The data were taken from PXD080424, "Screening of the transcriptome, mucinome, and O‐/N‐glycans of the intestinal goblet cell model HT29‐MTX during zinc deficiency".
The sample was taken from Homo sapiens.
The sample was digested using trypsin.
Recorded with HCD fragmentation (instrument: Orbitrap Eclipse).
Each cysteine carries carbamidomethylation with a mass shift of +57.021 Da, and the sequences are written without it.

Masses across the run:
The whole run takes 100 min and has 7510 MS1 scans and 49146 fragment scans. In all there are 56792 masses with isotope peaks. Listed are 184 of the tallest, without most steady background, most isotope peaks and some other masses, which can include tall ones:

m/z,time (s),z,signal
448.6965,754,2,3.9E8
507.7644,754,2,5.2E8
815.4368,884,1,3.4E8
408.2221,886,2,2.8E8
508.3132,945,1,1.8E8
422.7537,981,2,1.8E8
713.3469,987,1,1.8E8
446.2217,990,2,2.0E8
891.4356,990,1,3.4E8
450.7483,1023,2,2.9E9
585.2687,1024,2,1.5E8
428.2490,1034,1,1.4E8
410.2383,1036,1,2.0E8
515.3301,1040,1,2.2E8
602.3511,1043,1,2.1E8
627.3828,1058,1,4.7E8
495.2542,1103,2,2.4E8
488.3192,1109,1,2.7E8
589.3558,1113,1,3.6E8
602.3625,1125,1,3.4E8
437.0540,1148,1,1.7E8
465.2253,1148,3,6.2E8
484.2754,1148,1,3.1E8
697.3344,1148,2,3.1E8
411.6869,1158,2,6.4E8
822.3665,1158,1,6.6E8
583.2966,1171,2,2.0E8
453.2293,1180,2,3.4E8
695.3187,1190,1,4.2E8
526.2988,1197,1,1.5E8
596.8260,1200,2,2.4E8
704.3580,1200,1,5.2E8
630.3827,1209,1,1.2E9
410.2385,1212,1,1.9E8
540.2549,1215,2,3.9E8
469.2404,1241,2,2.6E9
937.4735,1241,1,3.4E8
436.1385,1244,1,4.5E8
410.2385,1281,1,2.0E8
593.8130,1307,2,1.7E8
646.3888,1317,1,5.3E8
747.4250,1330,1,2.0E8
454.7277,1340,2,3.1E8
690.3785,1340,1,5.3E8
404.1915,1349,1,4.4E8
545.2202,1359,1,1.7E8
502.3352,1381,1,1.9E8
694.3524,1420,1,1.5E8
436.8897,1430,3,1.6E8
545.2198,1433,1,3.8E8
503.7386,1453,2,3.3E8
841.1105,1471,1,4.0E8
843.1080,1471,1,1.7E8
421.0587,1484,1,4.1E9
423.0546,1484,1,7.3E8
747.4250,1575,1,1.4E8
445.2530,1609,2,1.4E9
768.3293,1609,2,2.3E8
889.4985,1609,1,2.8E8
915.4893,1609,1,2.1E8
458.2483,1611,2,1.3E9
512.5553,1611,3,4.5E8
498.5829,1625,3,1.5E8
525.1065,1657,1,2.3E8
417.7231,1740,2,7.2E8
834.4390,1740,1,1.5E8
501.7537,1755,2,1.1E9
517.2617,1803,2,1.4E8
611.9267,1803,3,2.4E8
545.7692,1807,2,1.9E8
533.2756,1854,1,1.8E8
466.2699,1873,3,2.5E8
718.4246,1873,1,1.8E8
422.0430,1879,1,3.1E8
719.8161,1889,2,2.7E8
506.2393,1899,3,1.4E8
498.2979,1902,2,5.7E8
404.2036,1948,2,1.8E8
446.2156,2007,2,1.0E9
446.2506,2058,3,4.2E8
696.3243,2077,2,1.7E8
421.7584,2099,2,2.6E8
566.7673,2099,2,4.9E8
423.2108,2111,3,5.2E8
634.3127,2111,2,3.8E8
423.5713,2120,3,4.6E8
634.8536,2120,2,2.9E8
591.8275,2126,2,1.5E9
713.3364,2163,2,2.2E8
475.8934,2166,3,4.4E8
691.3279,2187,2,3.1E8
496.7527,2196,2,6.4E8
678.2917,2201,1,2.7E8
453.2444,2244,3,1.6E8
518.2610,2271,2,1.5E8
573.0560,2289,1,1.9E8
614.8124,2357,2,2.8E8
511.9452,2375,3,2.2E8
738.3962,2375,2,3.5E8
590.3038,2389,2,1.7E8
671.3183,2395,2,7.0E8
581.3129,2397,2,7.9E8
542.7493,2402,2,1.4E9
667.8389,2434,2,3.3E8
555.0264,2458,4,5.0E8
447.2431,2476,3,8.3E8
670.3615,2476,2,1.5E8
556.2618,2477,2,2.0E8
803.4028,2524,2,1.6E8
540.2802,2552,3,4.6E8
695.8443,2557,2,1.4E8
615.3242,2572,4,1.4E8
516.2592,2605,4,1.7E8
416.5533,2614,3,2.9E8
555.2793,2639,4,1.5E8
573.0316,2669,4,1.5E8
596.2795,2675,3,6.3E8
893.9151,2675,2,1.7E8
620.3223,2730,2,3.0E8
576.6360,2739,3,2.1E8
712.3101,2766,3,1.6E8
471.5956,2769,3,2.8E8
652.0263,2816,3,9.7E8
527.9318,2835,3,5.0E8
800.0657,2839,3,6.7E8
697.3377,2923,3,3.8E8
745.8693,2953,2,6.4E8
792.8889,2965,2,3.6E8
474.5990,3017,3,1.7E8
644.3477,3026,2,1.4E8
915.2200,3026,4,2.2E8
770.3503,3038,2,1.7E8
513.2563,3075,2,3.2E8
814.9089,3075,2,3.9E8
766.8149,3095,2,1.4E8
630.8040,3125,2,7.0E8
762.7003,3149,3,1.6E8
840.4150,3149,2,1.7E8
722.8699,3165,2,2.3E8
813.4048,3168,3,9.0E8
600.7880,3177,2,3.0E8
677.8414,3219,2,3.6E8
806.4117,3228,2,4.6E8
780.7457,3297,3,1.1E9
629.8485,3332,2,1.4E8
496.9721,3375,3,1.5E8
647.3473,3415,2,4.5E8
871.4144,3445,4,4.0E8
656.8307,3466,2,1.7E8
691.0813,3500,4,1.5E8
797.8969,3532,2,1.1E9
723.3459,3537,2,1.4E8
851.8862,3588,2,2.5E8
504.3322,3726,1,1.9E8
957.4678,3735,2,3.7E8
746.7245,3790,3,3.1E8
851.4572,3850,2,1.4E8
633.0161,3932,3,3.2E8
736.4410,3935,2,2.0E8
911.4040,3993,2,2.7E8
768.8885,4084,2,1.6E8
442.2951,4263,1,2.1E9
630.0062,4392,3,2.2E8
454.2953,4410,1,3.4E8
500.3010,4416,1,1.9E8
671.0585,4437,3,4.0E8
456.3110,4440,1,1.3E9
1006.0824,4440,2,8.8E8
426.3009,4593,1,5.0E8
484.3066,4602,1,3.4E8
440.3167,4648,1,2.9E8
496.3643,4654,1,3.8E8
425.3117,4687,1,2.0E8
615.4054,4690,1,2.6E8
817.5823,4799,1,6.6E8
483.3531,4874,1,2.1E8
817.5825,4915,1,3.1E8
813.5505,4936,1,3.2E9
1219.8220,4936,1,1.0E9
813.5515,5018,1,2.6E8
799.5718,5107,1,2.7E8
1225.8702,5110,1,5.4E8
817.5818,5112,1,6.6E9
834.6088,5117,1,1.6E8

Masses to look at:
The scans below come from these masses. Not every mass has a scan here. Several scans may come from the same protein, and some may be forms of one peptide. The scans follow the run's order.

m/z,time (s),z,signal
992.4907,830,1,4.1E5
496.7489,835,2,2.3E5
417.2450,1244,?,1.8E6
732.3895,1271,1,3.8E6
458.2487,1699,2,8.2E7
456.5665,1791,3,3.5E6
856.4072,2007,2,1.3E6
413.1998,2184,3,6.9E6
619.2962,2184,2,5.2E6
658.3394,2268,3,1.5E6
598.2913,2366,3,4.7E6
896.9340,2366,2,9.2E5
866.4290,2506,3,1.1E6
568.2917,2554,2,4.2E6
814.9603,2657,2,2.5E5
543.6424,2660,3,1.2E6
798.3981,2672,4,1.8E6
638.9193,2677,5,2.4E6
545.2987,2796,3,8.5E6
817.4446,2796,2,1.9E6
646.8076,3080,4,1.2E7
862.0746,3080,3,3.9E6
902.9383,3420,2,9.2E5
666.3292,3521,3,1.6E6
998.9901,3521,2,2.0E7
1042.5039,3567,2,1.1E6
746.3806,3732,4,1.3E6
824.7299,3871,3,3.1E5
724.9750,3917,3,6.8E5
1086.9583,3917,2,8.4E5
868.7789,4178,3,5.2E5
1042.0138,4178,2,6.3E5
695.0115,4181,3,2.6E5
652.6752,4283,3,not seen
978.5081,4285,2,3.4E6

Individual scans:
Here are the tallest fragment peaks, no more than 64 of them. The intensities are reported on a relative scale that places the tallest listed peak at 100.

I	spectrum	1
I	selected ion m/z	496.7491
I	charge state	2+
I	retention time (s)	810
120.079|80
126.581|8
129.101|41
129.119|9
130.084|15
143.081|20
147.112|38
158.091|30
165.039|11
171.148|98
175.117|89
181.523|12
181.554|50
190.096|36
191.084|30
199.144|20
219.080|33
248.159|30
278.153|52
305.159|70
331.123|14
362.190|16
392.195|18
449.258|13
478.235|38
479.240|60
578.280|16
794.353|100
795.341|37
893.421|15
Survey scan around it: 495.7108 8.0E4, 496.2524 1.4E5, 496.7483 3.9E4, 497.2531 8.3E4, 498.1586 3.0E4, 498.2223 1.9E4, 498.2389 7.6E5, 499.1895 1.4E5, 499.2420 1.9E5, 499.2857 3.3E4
Assigned peaks:
m/z 147.112: y1+ +K
m/z 248.159: y2+ +T
m/z 578.280: y5+ +TND
m/z 794.353: y7+ +SE
m/z 893.421: y8+ +V
m/z 199.144: b2+ +VV
m/z 129.101: y1-H2O+
m/z 130.084: y1-NH3+
m/z 171.148: a2+
m/z 331.123: internal TND
Matches:
  VVSETNDTK [99%]
Source protein: Keratin, type I cytoskeletal 18 (KRT18, P05783) (or a close relative)

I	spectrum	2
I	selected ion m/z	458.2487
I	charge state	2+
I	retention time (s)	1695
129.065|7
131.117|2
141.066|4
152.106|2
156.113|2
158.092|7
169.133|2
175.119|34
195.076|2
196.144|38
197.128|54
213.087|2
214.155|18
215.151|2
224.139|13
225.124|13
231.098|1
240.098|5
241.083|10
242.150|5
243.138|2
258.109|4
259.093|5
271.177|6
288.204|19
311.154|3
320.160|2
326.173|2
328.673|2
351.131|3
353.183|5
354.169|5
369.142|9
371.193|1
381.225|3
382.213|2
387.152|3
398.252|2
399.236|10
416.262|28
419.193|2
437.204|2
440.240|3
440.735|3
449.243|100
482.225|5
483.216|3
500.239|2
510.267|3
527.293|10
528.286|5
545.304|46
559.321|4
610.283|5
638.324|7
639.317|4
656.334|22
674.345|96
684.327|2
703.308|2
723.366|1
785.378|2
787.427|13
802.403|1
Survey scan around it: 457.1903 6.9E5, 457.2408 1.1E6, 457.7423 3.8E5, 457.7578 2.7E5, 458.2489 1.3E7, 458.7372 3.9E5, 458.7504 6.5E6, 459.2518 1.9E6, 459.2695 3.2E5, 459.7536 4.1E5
Assigned peaks:
m/z 175.119: y1+ +R
m/z 288.204: y2+ +L
m/z 416.262: y3+ +Q
m/z 545.304: y4+ +E
m/z 674.345: y5+ +E
m/z 787.427: y6+ +L
m/z 242.150: b2+ +QL
m/z 371.193: b3+ +E
m/z 500.239: b4+ +E
m/z 158.092: y1-NH3+
m/z 271.177: y2-NH3+
m/z 398.252: y3-H2O+
m/z 399.236: y3-NH3+
m/z 527.293: y4-H2O+
m/z 656.334: y5-H2O+
m/z 328.673: y5-H2O++
m/z 224.139: b2-H2O+
m/z 225.124: b2-NH3+
m/z 353.183: b3-H2O+
m/z 354.169: b3-NH3+
m/z 482.225: b4-H2O+
m/z 610.283: b5-H2O+
m/z 723.366: b6-H2O+
m/z 214.155: a2+
m/z 449.243: prec-H2O++
m/z 231.098: internal EE-CO
m/z 240.098: internal EQ-H2O
m/z 241.083: internal EE-H2O
m/z 258.109: internal EQ
m/z 259.093: internal EE
m/z 369.142: internal EEQ-H2O
m/z 387.152: internal EEQ
Matches:
  QLEEQLR [99%]
Source protein: Isoform 3 of Tropomyosin alpha-1 chain (TPM1, P09493-3) (or a close relative)

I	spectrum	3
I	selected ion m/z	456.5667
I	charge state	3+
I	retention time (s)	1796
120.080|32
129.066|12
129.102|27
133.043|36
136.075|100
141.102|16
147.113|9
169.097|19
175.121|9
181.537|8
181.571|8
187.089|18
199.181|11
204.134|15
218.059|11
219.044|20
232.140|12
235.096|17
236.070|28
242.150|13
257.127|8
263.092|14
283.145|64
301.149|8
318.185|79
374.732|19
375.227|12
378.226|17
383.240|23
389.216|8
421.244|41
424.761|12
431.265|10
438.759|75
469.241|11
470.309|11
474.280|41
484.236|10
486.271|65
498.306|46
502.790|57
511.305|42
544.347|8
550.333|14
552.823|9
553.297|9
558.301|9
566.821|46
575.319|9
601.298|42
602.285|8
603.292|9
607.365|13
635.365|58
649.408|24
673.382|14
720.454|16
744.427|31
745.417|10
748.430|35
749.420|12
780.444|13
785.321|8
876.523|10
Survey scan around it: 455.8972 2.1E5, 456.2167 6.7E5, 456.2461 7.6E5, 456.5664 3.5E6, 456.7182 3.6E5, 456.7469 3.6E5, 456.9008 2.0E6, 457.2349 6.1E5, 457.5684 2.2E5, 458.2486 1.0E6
Assigned peaks:
m/z 236.070: y2+ +CG
m/z 498.306: b4+
m/z 635.365: b5+ +H
m/z 318.185: b5++
m/z 374.732: b6++ +I
m/z 876.523: b7+ +Q
m/z 438.759: b7++
m/z 474.280: b8++ +A
m/z 502.790: b9++ +G
m/z 566.821: b10++ +Q
m/z 218.059: y2-H2O+
m/z 558.301: b10-NH3++
m/z 470.309: a4+
m/z 257.127: internal QAG
m/z 133.043: immonium C(cam)
Matches:
  REIVHIQAGQCG [50%]
  REIVHLQAGQCG [50%]
The I/L forms fit the peaks equally well.
Source protein: Tubulin beta chain (TUBB, P07437) (or a close relative)

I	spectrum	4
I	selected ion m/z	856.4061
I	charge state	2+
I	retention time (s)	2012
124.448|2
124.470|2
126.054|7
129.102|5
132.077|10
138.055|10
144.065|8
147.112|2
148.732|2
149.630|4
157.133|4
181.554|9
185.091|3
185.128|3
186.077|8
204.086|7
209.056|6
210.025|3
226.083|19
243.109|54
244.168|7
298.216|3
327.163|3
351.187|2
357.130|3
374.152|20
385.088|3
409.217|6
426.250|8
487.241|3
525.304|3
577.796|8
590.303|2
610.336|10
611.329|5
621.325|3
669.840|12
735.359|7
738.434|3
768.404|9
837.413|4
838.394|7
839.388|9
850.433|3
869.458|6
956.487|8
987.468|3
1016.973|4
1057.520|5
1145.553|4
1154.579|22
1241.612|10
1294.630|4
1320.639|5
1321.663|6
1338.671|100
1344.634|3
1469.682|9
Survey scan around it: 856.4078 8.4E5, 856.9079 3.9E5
Assigned peaks:
m/z 426.250: y4+
m/z 610.336: y6+ +PS
m/z 768.404: y8+ +GT
m/z 869.458: y9+ +T
m/z 956.487: y10+ +S
m/z 1057.520: y11+ +T
m/z 1154.579: y12+ +P
m/z 577.796: y12++
m/z 1241.612: y13+ +S
m/z 1338.671: y14+ +P
m/z 669.840: y14++
m/z 735.359: y15++ +M
m/z 243.109: b2+ +NQ
m/z 374.152: b3+ +M
m/z 409.217: y4-NH3+
m/z 1320.639: y14-H2O+
m/z 1321.663: y14-NH3+
m/z 226.083: b2-NH3+
m/z 357.130: b3-NH3+
m/z 185.091: internal PS
Matches:
  NQMPSPTSTGTPSPGPR [99%]
Source protein: Receptor-interacting serine/threonine-protein kinase 3 (RIPK3, Q9Y572)

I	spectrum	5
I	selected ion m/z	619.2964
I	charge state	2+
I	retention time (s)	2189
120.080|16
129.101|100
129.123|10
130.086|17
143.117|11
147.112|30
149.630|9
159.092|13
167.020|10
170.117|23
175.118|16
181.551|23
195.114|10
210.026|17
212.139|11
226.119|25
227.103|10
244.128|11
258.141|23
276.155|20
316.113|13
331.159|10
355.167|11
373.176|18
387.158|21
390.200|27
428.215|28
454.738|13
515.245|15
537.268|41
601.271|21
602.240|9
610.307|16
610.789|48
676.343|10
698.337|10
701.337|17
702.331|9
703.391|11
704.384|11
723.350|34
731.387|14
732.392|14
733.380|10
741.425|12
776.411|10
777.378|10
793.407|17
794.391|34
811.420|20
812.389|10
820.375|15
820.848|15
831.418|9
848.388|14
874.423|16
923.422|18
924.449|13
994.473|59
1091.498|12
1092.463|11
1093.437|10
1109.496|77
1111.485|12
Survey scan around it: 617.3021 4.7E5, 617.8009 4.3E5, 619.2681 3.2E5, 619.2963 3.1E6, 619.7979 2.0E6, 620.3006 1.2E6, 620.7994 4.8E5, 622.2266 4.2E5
Assigned peaks:
m/z 147.112: y1+ +K
m/z 276.155: y2+ +E
m/z 390.200: y3+ +N
m/z 537.268: y4+ +F
m/z 723.350: y5+ +W
m/z 794.391: y6+ +A
m/z 923.422: y7+ +E
m/z 994.473: y8+ +A
m/z 1109.496: y9+ +D
m/z 244.128: b2+ +KD
m/z 515.245: b5+ +AEA
m/z 701.337: b6+ +W
m/z 848.388: b7+ +F
m/z 1091.498: b9+ +NE
m/z 129.101: y1-H2O+
m/z 130.086: y1-NH3+
m/z 258.141: y2-H2O+
m/z 373.176: y3-NH3+
m/z 1092.463: y9-NH3+
m/z 226.119: b2-H2O+
m/z 227.103: b2-NH3+
m/z 610.789: prec-NH3++
m/z 316.113: internal DAE
m/z 120.080: immonium F
m/z 159.092: immonium W
Matches:
  KDAEAWFNEK [99%]
Source protein: Keratin, type I cytoskeletal 10 (KRT10, P13645) (or a close relative)

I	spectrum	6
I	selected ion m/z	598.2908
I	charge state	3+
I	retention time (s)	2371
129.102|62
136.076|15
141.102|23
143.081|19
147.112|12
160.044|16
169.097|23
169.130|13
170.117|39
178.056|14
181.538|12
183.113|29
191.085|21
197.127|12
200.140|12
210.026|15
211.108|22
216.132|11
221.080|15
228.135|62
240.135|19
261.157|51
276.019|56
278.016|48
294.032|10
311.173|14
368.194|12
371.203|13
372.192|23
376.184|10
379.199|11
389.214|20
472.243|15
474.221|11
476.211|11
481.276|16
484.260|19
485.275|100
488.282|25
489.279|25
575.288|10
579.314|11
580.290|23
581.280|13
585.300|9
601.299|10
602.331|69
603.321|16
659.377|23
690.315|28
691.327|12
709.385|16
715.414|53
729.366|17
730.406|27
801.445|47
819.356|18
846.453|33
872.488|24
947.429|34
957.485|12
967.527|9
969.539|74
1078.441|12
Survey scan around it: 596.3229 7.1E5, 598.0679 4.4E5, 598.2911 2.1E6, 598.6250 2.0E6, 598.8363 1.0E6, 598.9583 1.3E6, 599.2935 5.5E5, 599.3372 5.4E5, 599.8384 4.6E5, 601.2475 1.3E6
Assigned peaks:
m/z 147.112: y1+ +K
m/z 261.157: y2+ +N
m/z 389.214: y3+ +Q
m/z 488.282: y4+ +V
m/z 602.331: y5+ +N
m/z 715.414: y6+ +L
m/z 846.453: y7+ +M
m/z 476.211: b4+
m/z 575.288: b5+ +V
m/z 690.315: b6+ +D
m/z 819.356: b7+ +E
m/z 947.429: b8+ +Q
m/z 1078.441: b9+ +M
m/z 129.102: y1-H2O+
m/z 371.203: y3-H2O+
m/z 372.192: y3-NH3+
m/z 585.300: y5-NH3+
m/z 957.485: y8-NH3+
m/z 191.085: a2+
m/z 472.243: internal KEVD
Matches:
  SMKEVDEQMLNVQNK [99%]
Source protein: Tubulin beta chain (TUBB, P07437) (or a close relative)

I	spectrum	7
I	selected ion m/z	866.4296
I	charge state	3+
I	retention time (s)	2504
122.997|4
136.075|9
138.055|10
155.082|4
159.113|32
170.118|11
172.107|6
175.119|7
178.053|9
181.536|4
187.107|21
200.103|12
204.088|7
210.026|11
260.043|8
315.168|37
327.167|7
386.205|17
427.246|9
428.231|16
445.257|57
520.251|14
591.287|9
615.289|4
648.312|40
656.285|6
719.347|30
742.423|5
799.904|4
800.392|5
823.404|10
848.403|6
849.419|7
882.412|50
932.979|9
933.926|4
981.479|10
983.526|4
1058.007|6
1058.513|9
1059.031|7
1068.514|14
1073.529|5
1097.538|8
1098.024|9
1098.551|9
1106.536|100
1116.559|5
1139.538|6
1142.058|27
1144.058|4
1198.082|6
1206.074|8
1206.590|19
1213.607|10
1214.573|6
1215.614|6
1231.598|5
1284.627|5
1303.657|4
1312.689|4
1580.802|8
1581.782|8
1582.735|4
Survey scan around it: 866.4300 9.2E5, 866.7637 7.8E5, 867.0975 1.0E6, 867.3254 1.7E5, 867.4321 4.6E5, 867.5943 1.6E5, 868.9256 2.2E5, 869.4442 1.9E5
Assigned peaks:
m/z 175.119: y1+ +R
m/z 520.251: y6+
m/z 591.287: y7+ +A
m/z 648.312: y8+ +G
m/z 719.347: y9+ +A
m/z 882.412: y10+ +Y
m/z 981.479: y11+ +V
m/z 1068.514: y12+ +S
m/z 1139.538: y13+ +A
m/z 932.979: y21++
m/z 1058.007: y23++ +SY
m/z 1106.536: y24++ +P
m/z 1142.058: y25++ +A
m/z 1206.074: y26++ +Q
m/z 187.107: b2+ +SV
m/z 315.168: b3+ +Q
m/z 386.205: b4+ +A
m/z 1098.024: y24-NH3++
m/z 1097.538: b11-NH3+
m/z 799.904: b17-H2O++
m/z 800.392: b17-NH3++
m/z 849.419: b18-H2O++
m/z 1059.031: b23-H2O++
m/z 159.113: a2+
m/z 172.107: internal QA-CO
m/z 200.103: internal QA
m/z 136.075: immonium Y
m/z 1058.513: y23++ M+1
m/z 1098.551: b11-NH3+ M+1
Matches:
  SVQAPSYGARPVSSAASVYAGAGGSGSR [99%]
Source protein: Keratin, type I cytoskeletal 18 (KRT18, P05783) (or a close relative)

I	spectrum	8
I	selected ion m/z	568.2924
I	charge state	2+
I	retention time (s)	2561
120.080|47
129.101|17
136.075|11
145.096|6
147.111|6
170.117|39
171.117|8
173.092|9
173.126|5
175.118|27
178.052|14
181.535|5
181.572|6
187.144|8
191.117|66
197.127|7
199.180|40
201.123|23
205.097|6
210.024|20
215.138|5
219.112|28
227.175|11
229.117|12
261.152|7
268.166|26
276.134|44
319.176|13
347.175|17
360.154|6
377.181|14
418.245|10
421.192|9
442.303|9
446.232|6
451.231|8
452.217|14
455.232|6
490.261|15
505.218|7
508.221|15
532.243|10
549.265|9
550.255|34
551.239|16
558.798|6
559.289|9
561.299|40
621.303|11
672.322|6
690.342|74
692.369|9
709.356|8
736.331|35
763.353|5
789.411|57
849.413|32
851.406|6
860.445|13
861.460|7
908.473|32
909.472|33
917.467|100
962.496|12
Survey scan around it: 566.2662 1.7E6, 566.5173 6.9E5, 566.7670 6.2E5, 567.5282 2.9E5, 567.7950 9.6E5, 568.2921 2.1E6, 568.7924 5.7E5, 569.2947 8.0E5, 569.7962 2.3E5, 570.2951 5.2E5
Assigned peaks:
m/z 175.118: y1+ +R
m/z 377.181: y3+ +SD
m/z 490.261: y4+ +I
m/z 561.299: y5+ +A
m/z 690.342: y6+ +E
m/z 789.411: y7+ +V
m/z 860.445: y8+ +A
m/z 917.467: y9+ +G
m/z 219.112: b2+ +AF
m/z 276.134: b3+ +G
m/z 347.175: b4+ +A
m/z 360.154: y3-NH3+
m/z 672.322: y6-H2O+
m/z 191.117: a2+
m/z 319.176: a4+
m/z 559.289: prec-H2O++
m/z 201.123: internal IS
m/z 205.097: internal FG
m/z 229.117: internal VE
m/z 120.080: immonium F
Matches:
  AFGAVEAISDR [99%]
Source protein: Cathepsin B (CTSB, P07858)

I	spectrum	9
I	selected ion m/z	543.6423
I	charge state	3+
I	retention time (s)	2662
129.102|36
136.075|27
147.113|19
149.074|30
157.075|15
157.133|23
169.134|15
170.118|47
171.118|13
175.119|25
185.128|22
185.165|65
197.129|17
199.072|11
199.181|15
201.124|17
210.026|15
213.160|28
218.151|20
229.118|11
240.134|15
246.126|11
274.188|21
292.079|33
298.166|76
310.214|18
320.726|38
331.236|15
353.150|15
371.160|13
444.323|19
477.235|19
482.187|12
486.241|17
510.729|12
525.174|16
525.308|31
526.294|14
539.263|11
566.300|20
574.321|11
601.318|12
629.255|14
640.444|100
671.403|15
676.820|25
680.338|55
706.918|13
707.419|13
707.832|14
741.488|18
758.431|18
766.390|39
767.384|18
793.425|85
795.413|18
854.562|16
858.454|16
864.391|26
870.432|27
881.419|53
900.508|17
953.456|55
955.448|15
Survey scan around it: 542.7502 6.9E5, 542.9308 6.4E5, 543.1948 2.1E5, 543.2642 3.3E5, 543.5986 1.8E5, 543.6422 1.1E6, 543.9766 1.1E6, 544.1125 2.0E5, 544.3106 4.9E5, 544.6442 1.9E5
Assigned peaks:
m/z 147.113: y1+ +K
m/z 218.151: y2+ +A
m/z 331.236: y3+ +L
m/z 444.323: y4+ +L
m/z 640.444: y6+ +PV
m/z 320.726: y6++
m/z 741.488: y7+ +T
m/z 854.562: y8+ +L
m/z 671.403: y12++
m/z 706.918: y13++ +A
m/z 129.102: y1-H2O+
m/z 201.124: y2-NH3+
m/z 199.072: b2-H2O+
m/z 371.160: b4-H2O+
m/z 870.432: b8-H2O+
m/z 486.241: b9-H2O++
m/z 310.214: internal PVL
m/z 707.419: y13++ M+1
Matches:
  ESATEEKLTPVLLAK [99%]
Source protein: Dynactin subunit 2 (DCTN2, Q13561)

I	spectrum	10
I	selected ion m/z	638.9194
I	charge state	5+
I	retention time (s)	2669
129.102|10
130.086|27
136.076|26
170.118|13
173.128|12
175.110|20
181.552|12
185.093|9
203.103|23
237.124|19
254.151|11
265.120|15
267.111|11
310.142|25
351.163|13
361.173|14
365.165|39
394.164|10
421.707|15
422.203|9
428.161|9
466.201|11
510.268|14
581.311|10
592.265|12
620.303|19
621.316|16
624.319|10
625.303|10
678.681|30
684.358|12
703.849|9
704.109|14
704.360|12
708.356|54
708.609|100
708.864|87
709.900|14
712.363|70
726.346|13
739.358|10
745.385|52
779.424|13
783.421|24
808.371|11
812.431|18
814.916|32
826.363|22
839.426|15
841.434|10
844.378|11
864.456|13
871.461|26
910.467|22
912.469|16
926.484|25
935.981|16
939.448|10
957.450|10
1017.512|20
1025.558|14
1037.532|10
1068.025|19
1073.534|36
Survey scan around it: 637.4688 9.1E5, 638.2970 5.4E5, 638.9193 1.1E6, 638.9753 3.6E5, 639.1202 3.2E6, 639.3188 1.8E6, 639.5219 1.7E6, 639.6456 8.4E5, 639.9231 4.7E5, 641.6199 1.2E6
Assigned peaks:
m/z 814.916: y14++
m/z 871.461: y15++ +L
m/z 581.311: y15+++
m/z 935.981: y16++ +E
m/z 624.319: y16+++
m/z 1017.512: y17++ +Y
m/z 678.681: y17+++
m/z 1068.025: y18++ +T
m/z 712.363: y18+++
m/z 745.385: y19+++ +V
m/z 203.103: b2+ +TT
m/z 361.173: b4+ +GT
m/z 844.378: b9+
m/z 957.450: b10+ +L
m/z 129.102: y1-H2O+
m/z 130.086: y1-NH3+
m/z 185.093: b2-H2O+
m/z 826.363: b9-H2O+
m/z 939.448: b10-H2O+
m/z 175.110: a2+
m/z 310.142: internal PPD
m/z 394.164: internal TYE
m/z 136.076: immonium Y
Matches:
  TTGTPPDSSLVTYELHSRPEQDKFSQAAK [90%]
Source protein: Dynactin subunit 2 (DCTN2, Q13561)
Probable second peptide in the scan: HEMPPHIYAITDTAYR, 3+, precursor 638.98. Ions: b2+ 267.111, y4+ 510.268, y6+ 726.346, y7+ 839.426, y8+ 910.467, y9+ 1073.534

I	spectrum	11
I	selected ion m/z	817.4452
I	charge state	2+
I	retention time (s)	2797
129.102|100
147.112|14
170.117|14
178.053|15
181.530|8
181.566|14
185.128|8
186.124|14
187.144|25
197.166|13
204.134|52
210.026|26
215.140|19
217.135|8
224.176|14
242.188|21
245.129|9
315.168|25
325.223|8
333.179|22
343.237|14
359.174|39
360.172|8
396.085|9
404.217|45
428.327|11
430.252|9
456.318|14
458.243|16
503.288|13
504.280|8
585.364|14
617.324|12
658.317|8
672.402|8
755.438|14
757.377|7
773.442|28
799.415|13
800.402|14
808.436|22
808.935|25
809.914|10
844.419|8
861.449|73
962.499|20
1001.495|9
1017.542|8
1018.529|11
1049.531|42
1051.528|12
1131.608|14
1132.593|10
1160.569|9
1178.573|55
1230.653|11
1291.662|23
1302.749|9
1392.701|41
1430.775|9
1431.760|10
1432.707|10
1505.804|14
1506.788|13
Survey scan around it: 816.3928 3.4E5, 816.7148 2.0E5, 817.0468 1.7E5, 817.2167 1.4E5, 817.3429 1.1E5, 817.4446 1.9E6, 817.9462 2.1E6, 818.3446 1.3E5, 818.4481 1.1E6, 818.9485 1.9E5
Assigned peaks:
m/z 147.112: y1+ +K
m/z 204.134: y2+ +G
m/z 333.179: y3+ +E
m/z 404.217: y4+ +A
m/z 503.288: y5+ +V
m/z 617.324: y6+ +N
m/z 861.449: y8+ +PF
m/z 962.499: y9+ +T
m/z 1049.531: y10+ +S
m/z 1178.573: y11+ +E
m/z 1291.662: y12+ +I
m/z 1392.701: y13+ +T
m/z 1505.804: y14+ +L
m/z 242.188: b2+ +KL
m/z 343.237: b3+ +T
m/z 456.318: b4+ +I
m/z 585.364: b5+ +E
m/z 672.402: b6+ +S
m/z 773.442: b7+ +T
m/z 1131.608: b10+ +PFN
m/z 1230.653: b11+ +V
m/z 1430.775: b13+ +AE
m/z 129.102: y1-H2O+
m/z 186.124: y2-H2O+
m/z 315.168: y3-H2O+
m/z 844.419: y8-NH3+
m/z 1160.569: y11-H2O+
m/z 224.176: b2-H2O+
m/z 325.223: b3-H2O+
m/z 755.438: b7-H2O+
m/z 428.327: a4+
m/z 808.436: prec-H2O++
m/z 808.935: prec-NH3++
m/z 187.144: internal LT-CO
m/z 215.140: internal LT
m/z 217.135: internal PF-CO
m/z 245.129: internal PF
m/z 359.174: internal PFN
m/z 458.243: internal PFNV
Matches:
  KLTIESTPFNVAEGK [99%]
Source protein: Cell adhesion molecule CEACAM5 (CEACAM5, P06731) (or a close relative)

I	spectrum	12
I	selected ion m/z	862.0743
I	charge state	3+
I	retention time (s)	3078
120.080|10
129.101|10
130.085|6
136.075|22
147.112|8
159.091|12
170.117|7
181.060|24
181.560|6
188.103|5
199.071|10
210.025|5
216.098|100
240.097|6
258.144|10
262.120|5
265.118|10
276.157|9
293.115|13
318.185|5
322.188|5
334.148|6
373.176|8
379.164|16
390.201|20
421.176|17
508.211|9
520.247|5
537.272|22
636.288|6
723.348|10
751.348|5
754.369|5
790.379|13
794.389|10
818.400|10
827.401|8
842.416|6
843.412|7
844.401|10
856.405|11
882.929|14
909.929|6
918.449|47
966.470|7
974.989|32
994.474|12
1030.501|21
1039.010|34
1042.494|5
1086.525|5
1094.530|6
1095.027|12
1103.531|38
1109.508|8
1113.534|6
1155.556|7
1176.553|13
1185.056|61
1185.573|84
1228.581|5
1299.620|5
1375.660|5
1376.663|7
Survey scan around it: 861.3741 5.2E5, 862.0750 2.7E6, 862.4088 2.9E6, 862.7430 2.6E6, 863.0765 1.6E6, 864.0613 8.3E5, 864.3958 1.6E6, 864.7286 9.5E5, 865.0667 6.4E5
Relative to scan 5, this peptide measures about 1346.62 Da heavier. The peaks in common include scan 5's y1+, y2+, y3+, y4+, y5+, y6+, y8+ and y9+.
Assigned peaks:
m/z 147.112: y1+ +K
m/z 276.157: y2+ +E
m/z 390.201: y3+ +N
m/z 537.272: y4+ +F
m/z 723.348: y5+ +W
m/z 794.389: y6+ +A
m/z 994.474: y8+ +AE
m/z 1109.508: y9+ +D
m/z 754.369: y12++ +NRK
m/z 818.400: y13++ +Q
m/z 882.929: y14++ +E
m/z 918.449: y15++ +A
m/z 974.989: y16++ +L
m/z 1039.010: y17++ +Q
m/z 1103.531: y18++ +E
m/z 1185.056: y19++ +Y
m/z 790.379: y19+++
m/z 216.098: b2+ +SQ
m/z 379.164: b3+ +Y
m/z 508.211: b4+ +E
m/z 130.085: y1-NH3+
m/z 258.144: y2-H2O+
m/z 373.176: y3-NH3+
m/z 520.247: y4-NH3+
m/z 1375.660: y11-H2O+
m/z 1376.663: y11-NH3+
m/z 909.929: y15-NH3++
m/z 966.470: y16-NH3++
m/z 1030.501: y17-NH3++
m/z 1094.530: y18-H2O++
m/z 1095.027: y18-NH3++
m/z 1176.553: y19-NH3++
m/z 199.071: b2-NH3+
m/z 188.103: a2+
m/z 856.405: prec-NH3+++
m/z 262.120: internal FN
m/z 265.118: internal YE-CO
m/z 293.115: internal YE
m/z 421.176: internal QYE
m/z 120.080: immonium F
m/z 136.075: immonium Y
m/z 159.091: immonium W
Matches:
  SQYEQLAEQNRKDAEAWFNEK [99%]
Source protein: Keratin, type I cytoskeletal 10 (KRT10, P13645) (or a close relative)

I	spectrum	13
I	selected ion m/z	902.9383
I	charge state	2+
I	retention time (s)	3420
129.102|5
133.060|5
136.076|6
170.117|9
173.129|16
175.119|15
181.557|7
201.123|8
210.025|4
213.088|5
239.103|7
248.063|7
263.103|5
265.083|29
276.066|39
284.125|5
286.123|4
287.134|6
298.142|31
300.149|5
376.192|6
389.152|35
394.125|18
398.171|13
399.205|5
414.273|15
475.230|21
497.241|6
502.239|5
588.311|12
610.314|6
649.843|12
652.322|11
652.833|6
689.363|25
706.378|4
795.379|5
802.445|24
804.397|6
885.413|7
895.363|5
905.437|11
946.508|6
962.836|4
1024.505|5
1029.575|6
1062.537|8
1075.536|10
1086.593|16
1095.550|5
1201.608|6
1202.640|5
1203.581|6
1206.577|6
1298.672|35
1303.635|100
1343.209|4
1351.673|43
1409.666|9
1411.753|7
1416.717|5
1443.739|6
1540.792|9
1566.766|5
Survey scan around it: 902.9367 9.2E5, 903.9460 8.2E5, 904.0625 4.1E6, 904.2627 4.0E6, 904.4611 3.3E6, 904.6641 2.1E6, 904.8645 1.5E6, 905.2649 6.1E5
Assigned peaks:
m/z 175.119: y1+ +R
m/z 588.311: y5+
m/z 804.397: y7+ +SE
m/z 905.437: y8+ +T
m/z 1075.536: y10+ +GI
m/z 1206.577: y11+ +M
m/z 1303.635: y12+ +P
m/z 652.322: y12++
m/z 1416.717: y13+ +I
m/z 276.066: b2+ +DC
m/z 389.152: b3+ +L
m/z 502.239: b4+ +I
m/z 287.134: y2-NH3+
m/z 286.123: internal PMG
m/z 399.205: internal IPMG
Matches:
  DCLIPMGITSENVAER [90%]
Source protein: 3-ketoacyl-CoA thiolase, peroxisomal (ACAA1, P09110)

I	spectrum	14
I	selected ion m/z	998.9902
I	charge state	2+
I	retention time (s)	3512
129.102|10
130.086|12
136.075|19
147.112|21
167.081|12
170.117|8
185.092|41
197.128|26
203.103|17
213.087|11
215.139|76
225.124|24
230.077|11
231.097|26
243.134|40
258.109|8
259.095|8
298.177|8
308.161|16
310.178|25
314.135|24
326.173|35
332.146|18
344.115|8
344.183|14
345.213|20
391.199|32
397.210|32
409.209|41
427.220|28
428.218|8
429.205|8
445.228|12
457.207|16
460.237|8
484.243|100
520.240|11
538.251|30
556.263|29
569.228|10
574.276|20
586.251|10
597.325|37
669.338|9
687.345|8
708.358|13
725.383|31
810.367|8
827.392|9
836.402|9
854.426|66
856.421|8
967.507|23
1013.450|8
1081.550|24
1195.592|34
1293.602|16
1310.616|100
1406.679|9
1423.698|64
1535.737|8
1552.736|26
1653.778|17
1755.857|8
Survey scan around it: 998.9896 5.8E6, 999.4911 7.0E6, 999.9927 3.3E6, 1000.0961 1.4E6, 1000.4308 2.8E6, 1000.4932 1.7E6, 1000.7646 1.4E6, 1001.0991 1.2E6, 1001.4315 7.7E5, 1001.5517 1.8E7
Assigned peaks:
m/z 147.112: y1+ +K
m/z 310.178: y2+ +Y
m/z 397.210: y3+ +S
m/z 484.243: y4+ +S
m/z 597.325: y5+ +I
m/z 725.383: y6+ +Q
m/z 854.426: y7+ +E
m/z 967.507: y8+ +I
m/z 1081.550: y9+ +N
m/z 1195.592: y10+ +N
m/z 1310.616: y11+ +D
m/z 1423.698: y12+ +I
m/z 1552.736: y13+ +E
m/z 1653.778: y14+ +T
m/z 827.392: y14++
m/z 243.134: b2+ +EL
m/z 344.183: b3+ +T
m/z 445.228: b4+ +T
m/z 574.276: b5+ +E
m/z 687.345: b6+ +I
m/z 129.102: y1-H2O+
m/z 130.086: y1-NH3+
m/z 708.358: y6-NH3+
m/z 836.402: y7-H2O+
m/z 1293.602: y11-NH3+
m/z 1406.679: y12-NH3+
m/z 1535.737: y13-NH3+
m/z 225.124: b2-H2O+
m/z 326.173: b3-H2O+
m/z 427.220: b4-H2O+
m/z 556.263: b5-H2O+
m/z 669.338: b6-H2O+
m/z 1013.450: b9-NH3+
m/z 215.139: a2+
m/z 185.092: internal TT-H2O
m/z 203.103: internal TT
m/z 213.087: internal TE-H2O
m/z 230.077: internal DN
m/z 231.097: internal TE
m/z 258.109: internal EQ
m/z 314.135: internal TTE-H2O
m/z 332.146: internal TTE
m/z 136.075: immonium Y
Matches:
  ELTTEIDNNIEQISSYK [99%]
Source protein: Keratin, type I cytoskeletal 10 (KRT10, P13645) (or a close relative)

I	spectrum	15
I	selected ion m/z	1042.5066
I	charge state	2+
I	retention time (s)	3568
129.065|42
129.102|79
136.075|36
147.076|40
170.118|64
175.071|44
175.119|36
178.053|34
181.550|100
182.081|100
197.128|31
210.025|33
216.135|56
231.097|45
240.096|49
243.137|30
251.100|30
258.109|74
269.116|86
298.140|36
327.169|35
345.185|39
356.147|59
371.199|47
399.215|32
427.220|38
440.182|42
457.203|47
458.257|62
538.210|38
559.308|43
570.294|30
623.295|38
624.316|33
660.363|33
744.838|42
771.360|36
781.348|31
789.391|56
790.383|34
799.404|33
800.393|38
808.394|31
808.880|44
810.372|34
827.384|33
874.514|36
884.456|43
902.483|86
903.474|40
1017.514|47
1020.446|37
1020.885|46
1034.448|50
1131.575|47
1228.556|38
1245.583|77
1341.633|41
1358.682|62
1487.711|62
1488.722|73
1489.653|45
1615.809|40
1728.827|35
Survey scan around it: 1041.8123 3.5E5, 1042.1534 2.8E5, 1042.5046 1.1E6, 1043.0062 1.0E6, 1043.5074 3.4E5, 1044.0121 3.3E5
Assigned peaks:
m/z 182.081: y1+ +Y
m/z 269.116: y2+ +S
m/z 356.147: y3+ +S
m/z 216.135: b2+ +SK
m/z 458.257: b4+ +EL
m/z 559.308: b5+ +T
m/z 660.363: b6+ +T
m/z 789.391: b7+ +E
m/z 902.483: b8+ +I
m/z 1017.514: b9+ +D
m/z 1131.575: b10+ +N
m/z 1245.583: b11+ +N
m/z 623.295: b11++
m/z 1358.682: b12+ +I
m/z 1487.711: b13+ +E
m/z 1615.809: b14+ +Q
m/z 808.394: b14++
m/z 251.100: y2-H2O+
m/z 327.169: b3-H2O+
m/z 884.456: b8-H2O+
m/z 1228.556: b11-NH3+
m/z 1341.633: b12-NH3+
m/z 799.404: b14-H2O++
m/z 147.076: internal SS-CO
m/z 175.071: internal SS
m/z 231.097: internal TE
m/z 240.096: internal EQ-H2O
m/z 258.109: internal EQ
m/z 457.203: internal IDNN
m/z 136.075: immonium Y
m/z 1488.722: b13+ M+1
Matches:
  SKELTTEIDNNIEQISSY [99%]
Source protein: Keratin, type I cytoskeletal 10 (KRT10, P13645) (or a close relative)

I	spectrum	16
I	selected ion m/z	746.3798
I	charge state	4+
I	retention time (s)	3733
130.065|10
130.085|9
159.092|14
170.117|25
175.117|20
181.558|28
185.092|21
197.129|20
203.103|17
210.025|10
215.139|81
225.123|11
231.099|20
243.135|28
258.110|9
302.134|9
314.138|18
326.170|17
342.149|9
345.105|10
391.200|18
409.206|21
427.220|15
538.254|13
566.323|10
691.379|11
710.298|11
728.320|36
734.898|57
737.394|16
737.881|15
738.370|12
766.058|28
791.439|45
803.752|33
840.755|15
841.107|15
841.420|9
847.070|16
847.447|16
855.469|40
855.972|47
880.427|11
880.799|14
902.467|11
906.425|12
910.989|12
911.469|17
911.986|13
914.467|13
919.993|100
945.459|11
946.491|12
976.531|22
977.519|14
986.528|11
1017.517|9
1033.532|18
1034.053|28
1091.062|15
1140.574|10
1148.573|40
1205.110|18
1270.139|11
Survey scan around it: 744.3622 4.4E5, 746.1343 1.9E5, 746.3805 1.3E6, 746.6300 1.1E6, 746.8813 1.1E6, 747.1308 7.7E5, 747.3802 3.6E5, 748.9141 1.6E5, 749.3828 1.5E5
Assigned peaks:
m/z 175.117: y1+ +R
m/z 566.323: y9++
m/z 691.379: y11++ +SY
m/z 734.898: y12++ +S
m/z 791.439: y13++ +I
m/z 855.469: y14++ +Q
m/z 919.993: y15++ +E
m/z 976.531: y16++ +I
m/z 1034.053: y17++ +N[+0.9840]
m/z 1091.062: y18++ +N
m/z 1148.573: y19++ +D
m/z 766.058: y19+++
m/z 1205.110: y20++ +I
m/z 803.752: y20+++
m/z 880.427: y22+++ +TE
m/z 243.135: b2+ +EL
m/z 986.528: y8-NH3+
m/z 910.989: y15-H2O++
m/z 911.469: y15-NH3++
m/z 225.123: b2-H2O+
m/z 326.170: b3-H2O+
m/z 427.220: b4-H2O+
m/z 215.139: a2+
m/z 185.092: internal TT-H2O
m/z 203.103: internal TT
m/z 231.099: internal TE
m/z 258.110: internal EQ
m/z 345.105: internal DNN[+0.9840]
m/z 855.972: y14++ M+1
Matches:
  ELTTEIDNN[+0.9840]IEQISSYKSEITELRR [75%]
  ELTTEIDN[+0.9840]NIEQISSYKSEITELRR [20%]
The peaks do not settle the modification site.
Source protein: Keratin, type I cytoskeletal 10 (KRT10, P13645) (or a close relative)

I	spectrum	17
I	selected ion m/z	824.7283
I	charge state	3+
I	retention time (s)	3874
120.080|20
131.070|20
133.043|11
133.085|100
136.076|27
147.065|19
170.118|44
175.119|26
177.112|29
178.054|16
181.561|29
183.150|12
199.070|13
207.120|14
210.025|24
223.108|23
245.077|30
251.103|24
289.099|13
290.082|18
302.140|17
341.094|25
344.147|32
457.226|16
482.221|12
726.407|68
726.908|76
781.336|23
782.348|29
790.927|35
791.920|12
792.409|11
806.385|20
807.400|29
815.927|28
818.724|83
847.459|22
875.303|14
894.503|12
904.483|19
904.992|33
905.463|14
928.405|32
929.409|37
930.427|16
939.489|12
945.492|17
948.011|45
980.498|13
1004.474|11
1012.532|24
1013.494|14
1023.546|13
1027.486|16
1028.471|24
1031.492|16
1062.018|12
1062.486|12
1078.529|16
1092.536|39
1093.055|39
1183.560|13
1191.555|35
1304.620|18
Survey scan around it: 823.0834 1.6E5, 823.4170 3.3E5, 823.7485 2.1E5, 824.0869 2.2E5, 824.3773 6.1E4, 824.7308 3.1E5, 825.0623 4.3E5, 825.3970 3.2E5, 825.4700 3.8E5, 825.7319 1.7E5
Assigned peaks:
m/z 175.119: y1+ +R
m/z 726.407: y12++
m/z 790.927: y13++ +E
m/z 847.459: y14++ +L
m/z 904.483: y15++ +N
m/z 948.011: y16++ +S
m/z 1012.532: y17++ +E
m/z 1092.536: y18++ +C
m/z 289.099: b2+ +QC
m/z 939.489: y16-NH3++
m/z 875.303: b7-NH3+
m/z 818.724: prec-H2O+++
m/z 120.080: immonium F
m/z 133.043: immonium C(cam)
m/z 136.076: immonium Y
m/z 726.908: y12++ M+1
m/z 904.992: y15++ M+1
Matches:
  QCCESNLEPLFSGYIETLRR [90%]

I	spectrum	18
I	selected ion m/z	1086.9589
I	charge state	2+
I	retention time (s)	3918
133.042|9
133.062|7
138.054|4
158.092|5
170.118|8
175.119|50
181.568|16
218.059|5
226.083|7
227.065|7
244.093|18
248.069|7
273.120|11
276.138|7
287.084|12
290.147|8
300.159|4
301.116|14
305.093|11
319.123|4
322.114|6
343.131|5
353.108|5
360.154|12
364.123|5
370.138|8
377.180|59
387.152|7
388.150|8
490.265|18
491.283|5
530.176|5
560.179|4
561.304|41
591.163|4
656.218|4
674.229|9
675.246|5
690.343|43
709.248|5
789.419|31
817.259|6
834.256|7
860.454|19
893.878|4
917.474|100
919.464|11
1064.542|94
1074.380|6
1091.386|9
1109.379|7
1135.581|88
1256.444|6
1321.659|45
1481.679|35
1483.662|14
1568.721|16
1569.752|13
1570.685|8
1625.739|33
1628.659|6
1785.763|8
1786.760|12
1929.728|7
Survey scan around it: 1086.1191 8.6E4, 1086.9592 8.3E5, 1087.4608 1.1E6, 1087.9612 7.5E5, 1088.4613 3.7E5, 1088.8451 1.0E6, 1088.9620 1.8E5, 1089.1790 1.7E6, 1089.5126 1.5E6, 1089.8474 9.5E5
Against scan 8, the neutral mass is about 1037.33 Da heavier. Recurring here: that scan's y1+, y3+, y4+, y5+, y6+, y7+, y8+ and y9+. Shifted by that mass: scan 8's b2+ to 1256.444 (b11+ here).
Assigned peaks:
m/z 175.119: y1+ +R
m/z 290.147: y2+ +D
m/z 377.180: y3+ +S
m/z 490.265: y4+ +I
m/z 561.304: y5+ +A
m/z 690.343: y6+ +E
m/z 789.419: y7+ +V
m/z 860.454: y8+ +A
m/z 917.474: y9+ +G
m/z 1064.542: y10+ +F
m/z 1135.581: y11+ +A
m/z 1321.659: y12+ +W
m/z 1481.679: y13+ +C
m/z 1568.721: y14+ +S
m/z 1625.739: y15+ +G
m/z 1785.763: y16+ +C
m/z 244.093: b2+ +DQ
m/z 301.116: b3+ +G
m/z 388.150: b4+ +S
m/z 1109.379: b10+
m/z 1256.444: b11+ +F
m/z 158.092: y1-NH3+
m/z 360.154: y3-NH3+
m/z 226.083: b2-H2O+
m/z 227.065: b2-NH3+
m/z 370.138: b4-H2O+
m/z 530.176: b5-H2O+
m/z 674.229: b7-H2O+
m/z 834.256: b8-H2O+
m/z 1091.386: b10-H2O+
m/z 273.120: a3+
m/z 218.059: internal CG
m/z 248.069: internal SC
m/z 276.138: internal AFG
m/z 287.084: internal GSC-H2O
m/z 300.159: internal AVE
m/z 305.093: internal GSC
m/z 133.042: immonium C(cam)
m/z 1786.760: y16+ M+1
Matches:
  DQGSCGSCWAFGAVEAISDR [99%]
Source protein: Cathepsin B (CTSB, P07858)

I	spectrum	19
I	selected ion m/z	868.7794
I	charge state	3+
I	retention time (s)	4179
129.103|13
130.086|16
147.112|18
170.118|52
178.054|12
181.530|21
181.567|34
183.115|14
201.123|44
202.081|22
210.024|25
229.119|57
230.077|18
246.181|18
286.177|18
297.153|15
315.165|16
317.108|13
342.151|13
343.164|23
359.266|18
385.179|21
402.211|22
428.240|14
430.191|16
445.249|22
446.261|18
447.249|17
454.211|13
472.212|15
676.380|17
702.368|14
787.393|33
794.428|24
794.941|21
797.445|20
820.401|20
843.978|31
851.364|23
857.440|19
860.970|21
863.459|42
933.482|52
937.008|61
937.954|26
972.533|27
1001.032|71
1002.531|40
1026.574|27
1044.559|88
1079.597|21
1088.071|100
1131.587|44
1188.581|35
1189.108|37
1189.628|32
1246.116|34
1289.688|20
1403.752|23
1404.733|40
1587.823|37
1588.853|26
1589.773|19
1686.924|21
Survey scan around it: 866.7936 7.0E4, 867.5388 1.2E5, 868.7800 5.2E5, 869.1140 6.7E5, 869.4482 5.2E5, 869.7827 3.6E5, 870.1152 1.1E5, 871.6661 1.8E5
Assigned peaks:
m/z 147.112: y1+ +K
m/z 246.181: y2+ +V
m/z 359.266: y3+ +L
m/z 676.380: y6+ +AMD
m/z 933.482: y8+ +EQ
m/z 702.368: y12++
m/z 1587.823: y14+ +AI
m/z 794.428: y14++
m/z 1686.924: y15+ +V
m/z 937.008: y17++ +SV
m/z 972.533: y18++ +A
m/z 1001.032: y19++ +G
m/z 1044.559: y20++ +S
m/z 1088.071: y21++ +S
m/z 1131.587: y22++ +S
m/z 1246.116: y24++ +DN
m/z 229.119: b2+ +LD
m/z 343.164: b3+ +N
m/z 430.191: b4+ +S
m/z 129.103: y1-H2O+
m/z 130.086: y1-NH3+
m/z 787.393: y7-NH3+
m/z 201.123: a2+
m/z 315.165: a3+
m/z 202.081: internal NS
m/z 230.077: internal DN
m/z 286.177: internal SVV
m/z 317.108: internal DNS
Matches:
  LDNSSSGASVVAIDNKIEQAMDLVK [99%]
Source protein: Isoform 2 of TSC22 domain family protein 1 (TSC22D1, Q15714-2)

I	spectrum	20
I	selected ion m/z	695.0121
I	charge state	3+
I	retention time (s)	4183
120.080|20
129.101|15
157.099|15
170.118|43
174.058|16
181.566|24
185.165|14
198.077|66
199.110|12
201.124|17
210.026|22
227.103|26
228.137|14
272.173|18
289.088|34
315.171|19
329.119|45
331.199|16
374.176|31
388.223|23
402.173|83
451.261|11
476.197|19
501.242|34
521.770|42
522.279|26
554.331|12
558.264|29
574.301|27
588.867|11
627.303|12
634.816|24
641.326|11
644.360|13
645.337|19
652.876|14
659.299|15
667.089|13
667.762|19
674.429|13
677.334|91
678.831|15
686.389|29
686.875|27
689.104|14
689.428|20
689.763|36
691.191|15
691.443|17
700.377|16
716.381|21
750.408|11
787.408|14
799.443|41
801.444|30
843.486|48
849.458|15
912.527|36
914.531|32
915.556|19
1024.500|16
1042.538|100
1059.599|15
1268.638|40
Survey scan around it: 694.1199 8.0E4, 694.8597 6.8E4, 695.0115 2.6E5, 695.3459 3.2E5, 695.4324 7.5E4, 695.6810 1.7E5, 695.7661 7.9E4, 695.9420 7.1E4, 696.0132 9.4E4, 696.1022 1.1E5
Assigned peaks:
m/z 331.199: y3+ +PSK
m/z 388.223: y4+ +G
m/z 574.301: y5+ +W
m/z 645.337: y6+ +A
m/z 716.381: y7+ +A
m/z 787.408: y8+ +A
m/z 1042.538: y11+ +PGT
m/z 521.770: y11++
m/z 1268.638: y13+ +PE
m/z 634.816: y13++
m/z 174.058: b1+ +[+42.0106]-M
m/z 289.088: b2+ +D
m/z 402.173: b3+ +L
m/z 501.242: b4+ +V
m/z 558.264: b5+ +G
m/z 129.101: y1-H2O+
m/z 157.099: y3-H2O++
m/z 374.176: a3+
m/z 228.137: internal GVA
Matches:
  [+42.0106]-MDLVGVASPEPGTAAAWGPSK [99%]
Source protein: Serine/threonine-protein kinase RIO3 (RIOK3, O14730)

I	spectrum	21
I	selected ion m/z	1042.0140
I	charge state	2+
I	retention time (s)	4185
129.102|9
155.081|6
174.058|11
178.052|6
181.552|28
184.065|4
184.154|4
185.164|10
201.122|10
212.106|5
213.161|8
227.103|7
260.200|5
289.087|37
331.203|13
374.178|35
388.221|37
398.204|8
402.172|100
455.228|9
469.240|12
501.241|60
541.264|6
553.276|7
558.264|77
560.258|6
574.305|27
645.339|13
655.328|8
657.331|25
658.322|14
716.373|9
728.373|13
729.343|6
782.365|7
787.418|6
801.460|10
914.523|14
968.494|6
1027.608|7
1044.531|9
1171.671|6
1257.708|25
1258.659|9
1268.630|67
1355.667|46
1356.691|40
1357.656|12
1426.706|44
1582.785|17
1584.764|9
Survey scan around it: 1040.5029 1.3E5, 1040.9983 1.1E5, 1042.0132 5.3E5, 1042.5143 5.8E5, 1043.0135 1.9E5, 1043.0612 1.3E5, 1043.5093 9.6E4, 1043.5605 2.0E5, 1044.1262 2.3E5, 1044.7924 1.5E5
Same neutral mass as scan 20, at another charge and at about the same time. Recurring here: scan 20's b5+, y3+, y4+, y5+, y6+, y7+, y8+ and y13+.
Assigned peaks:
m/z 331.203: y3+ +PSK
m/z 388.221: y4+ +G
m/z 574.305: y5+ +W
m/z 645.339: y6+ +A
m/z 716.373: y7+ +A
m/z 787.418: y8+ +A
m/z 1268.630: y13+
m/z 1355.667: y14+ +S
m/z 1426.706: y15+ +A
m/z 1582.785: y17+ +GV
m/z 174.058: b1+ +[+42.0106]-M
m/z 289.087: b2+ +D
m/z 402.172: b3+ +L
m/z 501.241: b4+ +V
m/z 558.264: b5+ +G
m/z 657.331: b6+ +V
m/z 728.373: b7+ +A
m/z 129.102: y1-H2O+
m/z 374.178: a3+
m/z 155.081: internal PG
m/z 185.164: internal LV-CO
m/z 213.161: internal LV
m/z 227.103: internal PE
m/z 398.204: internal PGTAA
m/z 469.240: internal PGTAAA
Matches:
  [+42.0106]-MDLVGVASPEPGTAAAWGPSK [99%]
Source protein: Serine/threonine-protein kinase RIO3 (RIOK3, O14730)

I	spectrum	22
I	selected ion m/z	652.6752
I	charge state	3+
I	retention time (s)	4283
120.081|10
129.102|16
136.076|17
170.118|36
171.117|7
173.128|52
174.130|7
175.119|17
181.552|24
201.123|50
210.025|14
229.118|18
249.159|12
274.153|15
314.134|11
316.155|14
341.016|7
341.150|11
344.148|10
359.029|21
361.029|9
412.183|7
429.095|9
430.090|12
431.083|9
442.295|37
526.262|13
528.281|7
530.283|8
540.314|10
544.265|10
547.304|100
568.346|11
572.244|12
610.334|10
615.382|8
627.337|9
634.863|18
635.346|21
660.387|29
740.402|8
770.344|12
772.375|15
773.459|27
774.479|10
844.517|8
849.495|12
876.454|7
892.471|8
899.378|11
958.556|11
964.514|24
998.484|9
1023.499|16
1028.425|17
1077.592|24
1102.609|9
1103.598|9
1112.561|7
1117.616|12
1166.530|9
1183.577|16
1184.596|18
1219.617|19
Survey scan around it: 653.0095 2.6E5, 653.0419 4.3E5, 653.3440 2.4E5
Assigned peaks:
m/z 175.119: y1+ +R
m/z 547.304: y5+
m/z 274.153: y5++
m/z 660.387: y6+ +L
m/z 773.459: y7+ +L
m/z 844.517: y8+ +A
m/z 958.556: y9+ +N
m/z 201.123: b2+ +TV
m/z 544.265: b5+ +LDD
m/z 772.375: b7+ +LD
m/z 998.484: b9+ +PE
m/z 1183.577: b11+ +NA
m/z 530.283: y5-NH3+
m/z 526.262: b5-H2O+
m/z 1166.530: b11-NH3+
m/z 173.128: a2+
m/z 341.150: internal PEN
m/z 344.148: internal LDD
m/z 412.183: internal PENA
m/z 120.081: immonium F
m/z 174.130: a2+ M+1
Matches:
  TVLDDLDPENALLPAGFR [99%]
Source protein: Tropomodulin-3 (TMOD3, Q9NYL9)

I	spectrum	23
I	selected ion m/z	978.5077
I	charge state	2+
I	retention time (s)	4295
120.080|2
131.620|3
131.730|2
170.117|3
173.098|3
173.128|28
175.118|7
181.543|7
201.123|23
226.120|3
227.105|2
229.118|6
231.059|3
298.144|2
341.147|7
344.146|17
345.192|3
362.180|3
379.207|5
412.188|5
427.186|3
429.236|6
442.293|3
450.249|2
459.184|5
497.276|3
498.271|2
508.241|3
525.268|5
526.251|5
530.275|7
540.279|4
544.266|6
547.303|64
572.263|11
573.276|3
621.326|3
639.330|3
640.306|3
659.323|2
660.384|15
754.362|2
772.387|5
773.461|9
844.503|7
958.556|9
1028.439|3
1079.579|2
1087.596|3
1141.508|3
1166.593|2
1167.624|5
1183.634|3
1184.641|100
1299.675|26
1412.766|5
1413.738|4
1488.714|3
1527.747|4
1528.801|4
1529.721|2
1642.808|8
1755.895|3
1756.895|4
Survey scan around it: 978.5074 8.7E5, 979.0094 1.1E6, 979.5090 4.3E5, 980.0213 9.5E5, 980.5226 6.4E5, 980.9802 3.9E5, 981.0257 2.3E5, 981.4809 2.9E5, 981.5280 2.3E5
The same neutral mass as scan 22, at another charge and at about the same time. Shared peaks include that scan's b5+, b7+, y1+, y5+, y6+, y7+, y8+ and y9+.
Assigned peaks:
m/z 175.118: y1+ +R
m/z 379.207: y3+ +GF
m/z 450.249: y4+ +A
m/z 547.303: y5+ +P
m/z 660.384: y6+ +L
m/z 773.461: y7+ +L
m/z 844.503: y8+ +A
m/z 958.556: y9+ +N
m/z 1087.596: y10+ +E
m/z 1184.641: y11+ +P
m/z 1299.675: y12+ +D
m/z 1412.766: y13+ +L
m/z 1642.808: y15+ +DD
m/z 1755.895: y16+ +L
m/z 201.123: b2+ +TV
m/z 429.236: b4+ +LD
m/z 544.266: b5+ +D
m/z 772.387: b7+ +LD
m/z 362.180: y3-NH3+
m/z 530.275: y5-NH3+
m/z 1167.624: y11-NH3+
m/z 526.251: b5-H2O+
m/z 639.330: b6-H2O+
m/z 754.362: b7-H2O+
m/z 173.128: a2+
m/z 226.120: internal PAG
m/z 227.105: internal PE
m/z 229.118: internal LD
m/z 341.147: internal PEN
m/z 344.146: internal LDD
m/z 525.268: internal PENAL
m/z 120.080: immonium F
m/z 1756.895: y16+ M+1
Matches:
  TVLDDLDPENALLPAGFR [99%]
Source protein: Tropomodulin-3 (TMOD3, Q9NYL9)

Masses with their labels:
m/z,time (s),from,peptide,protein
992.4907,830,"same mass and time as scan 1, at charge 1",VVSETNDTK,KRT18 (or a close relative)
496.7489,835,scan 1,VVSETNDTK,KRT18 (or a close relative)
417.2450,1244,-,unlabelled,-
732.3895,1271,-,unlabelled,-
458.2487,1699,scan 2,QLEEQLR,TPM1 (or a close relative)
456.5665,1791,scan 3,REIVHIQAGQCG (I or L uncertain),TUBB (or a close relative)
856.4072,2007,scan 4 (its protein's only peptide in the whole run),NQMPSPTSTGTPSPGPR,RIPK3 (rests on one peptide)
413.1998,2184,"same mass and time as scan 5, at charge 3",KDAEAWFNEK,KRT10 (or a close relative)
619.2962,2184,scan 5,KDAEAWFNEK,KRT10 (or a close relative)
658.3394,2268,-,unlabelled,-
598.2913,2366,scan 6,SMKEVDEQMLNVQNK,TUBB (or a close relative)
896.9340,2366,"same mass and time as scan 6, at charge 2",SMKEVDEQMLNVQNK,TUBB (or a close relative)
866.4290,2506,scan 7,SVQAPSYGARPVSSAASVYAGAGGSGSR,KRT18 (or a close relative)
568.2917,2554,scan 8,AFGAVEAISDR,CTSB
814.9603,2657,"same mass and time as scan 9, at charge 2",ESATEEKLTPVLLAK,DCTN2
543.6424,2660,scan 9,ESATEEKLTPVLLAK,DCTN2
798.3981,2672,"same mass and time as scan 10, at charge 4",TTGTPPDSSLVTYELHSRPEQDKFSQAAK,DCTN2
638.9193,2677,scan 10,TTGTPPDSSLVTYELHSRPEQDKFSQAAK,DCTN2
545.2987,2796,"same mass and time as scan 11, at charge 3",KLTIESTPFNVAEGK,CEACAM5 (or a close relative)
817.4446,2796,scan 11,KLTIESTPFNVAEGK,CEACAM5 (or a close relative)
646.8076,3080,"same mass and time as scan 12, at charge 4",SQYEQLAEQNRKDAEAWFNEK,KRT10 (or a close relative)
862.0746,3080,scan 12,SQYEQLAEQNRKDAEAWFNEK,KRT10 (or a close relative)
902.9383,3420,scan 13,DCLIPMGITSENVAER,ACAA1
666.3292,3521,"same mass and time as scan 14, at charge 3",ELTTEIDNNIEQISSYK,KRT10 (or a close relative)
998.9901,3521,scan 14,ELTTEIDNNIEQISSYK,KRT10 (or a close relative)
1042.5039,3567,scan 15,SKELTTEIDNNIEQISSY,KRT10 (or a close relative)
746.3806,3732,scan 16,ELTTEIDNN[+0.9840]IEQISSYKSEITELRR (site uncertain),KRT10 (or a close relative)
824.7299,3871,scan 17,QCCESNLEPLFSGYIETLRR,-
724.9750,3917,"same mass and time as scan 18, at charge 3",DQGSCGSCWAFGAVEAISDR,CTSB
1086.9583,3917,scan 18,DQGSCGSCWAFGAVEAISDR,CTSB
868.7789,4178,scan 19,LDNSSSGASVVAIDNKIEQAMDLVK,TSC22D1
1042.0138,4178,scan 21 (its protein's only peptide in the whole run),[+42.0106]-MDLVGVASPEPGTAAAWGPSK,RIOK3 (rests on one peptide)
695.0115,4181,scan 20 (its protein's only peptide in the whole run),[+42.0106]-MDLVGVASPEPGTAAAWGPSK,RIOK3 (rests on one peptide)
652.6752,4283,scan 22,TVLDDLDPENALLPAGFR,TMOD3
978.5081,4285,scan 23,TVLDDLDPENALLPAGFR,TMOD3

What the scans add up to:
- Scans 1 and 7: 2 peptides of Keratin, type I cytoskeletal 18 (KRT18, P05783). These scans cover residues 18-45 and 418-426 of its 430 residues.
- Scans 3 and 6: 2 peptides of Tubulin beta chain (TUBB, P07437). These scans cover residues 2-13 and 322-336 of its 444 residues. Each could also come from a close relative.
- Scans 5, 12, 14, 15 and 16: 5 peptides of Keratin, type I cytoskeletal 10 (KRT10, P13645). These scans cover residues 323-370 of its 584 residues. 1 of the peptides could also come from a close relative.
- Scans 8 and 18: 2 peptides of Cathepsin B (CTSB, P07858). These scans cover residues 101-120 of its 339 residues.
- Scans 9 and 10: 2 peptides of Dynactin subunit 2 (DCTN2, Q13561). These scans cover residues 126-140 and 195-223 of its 401 residues.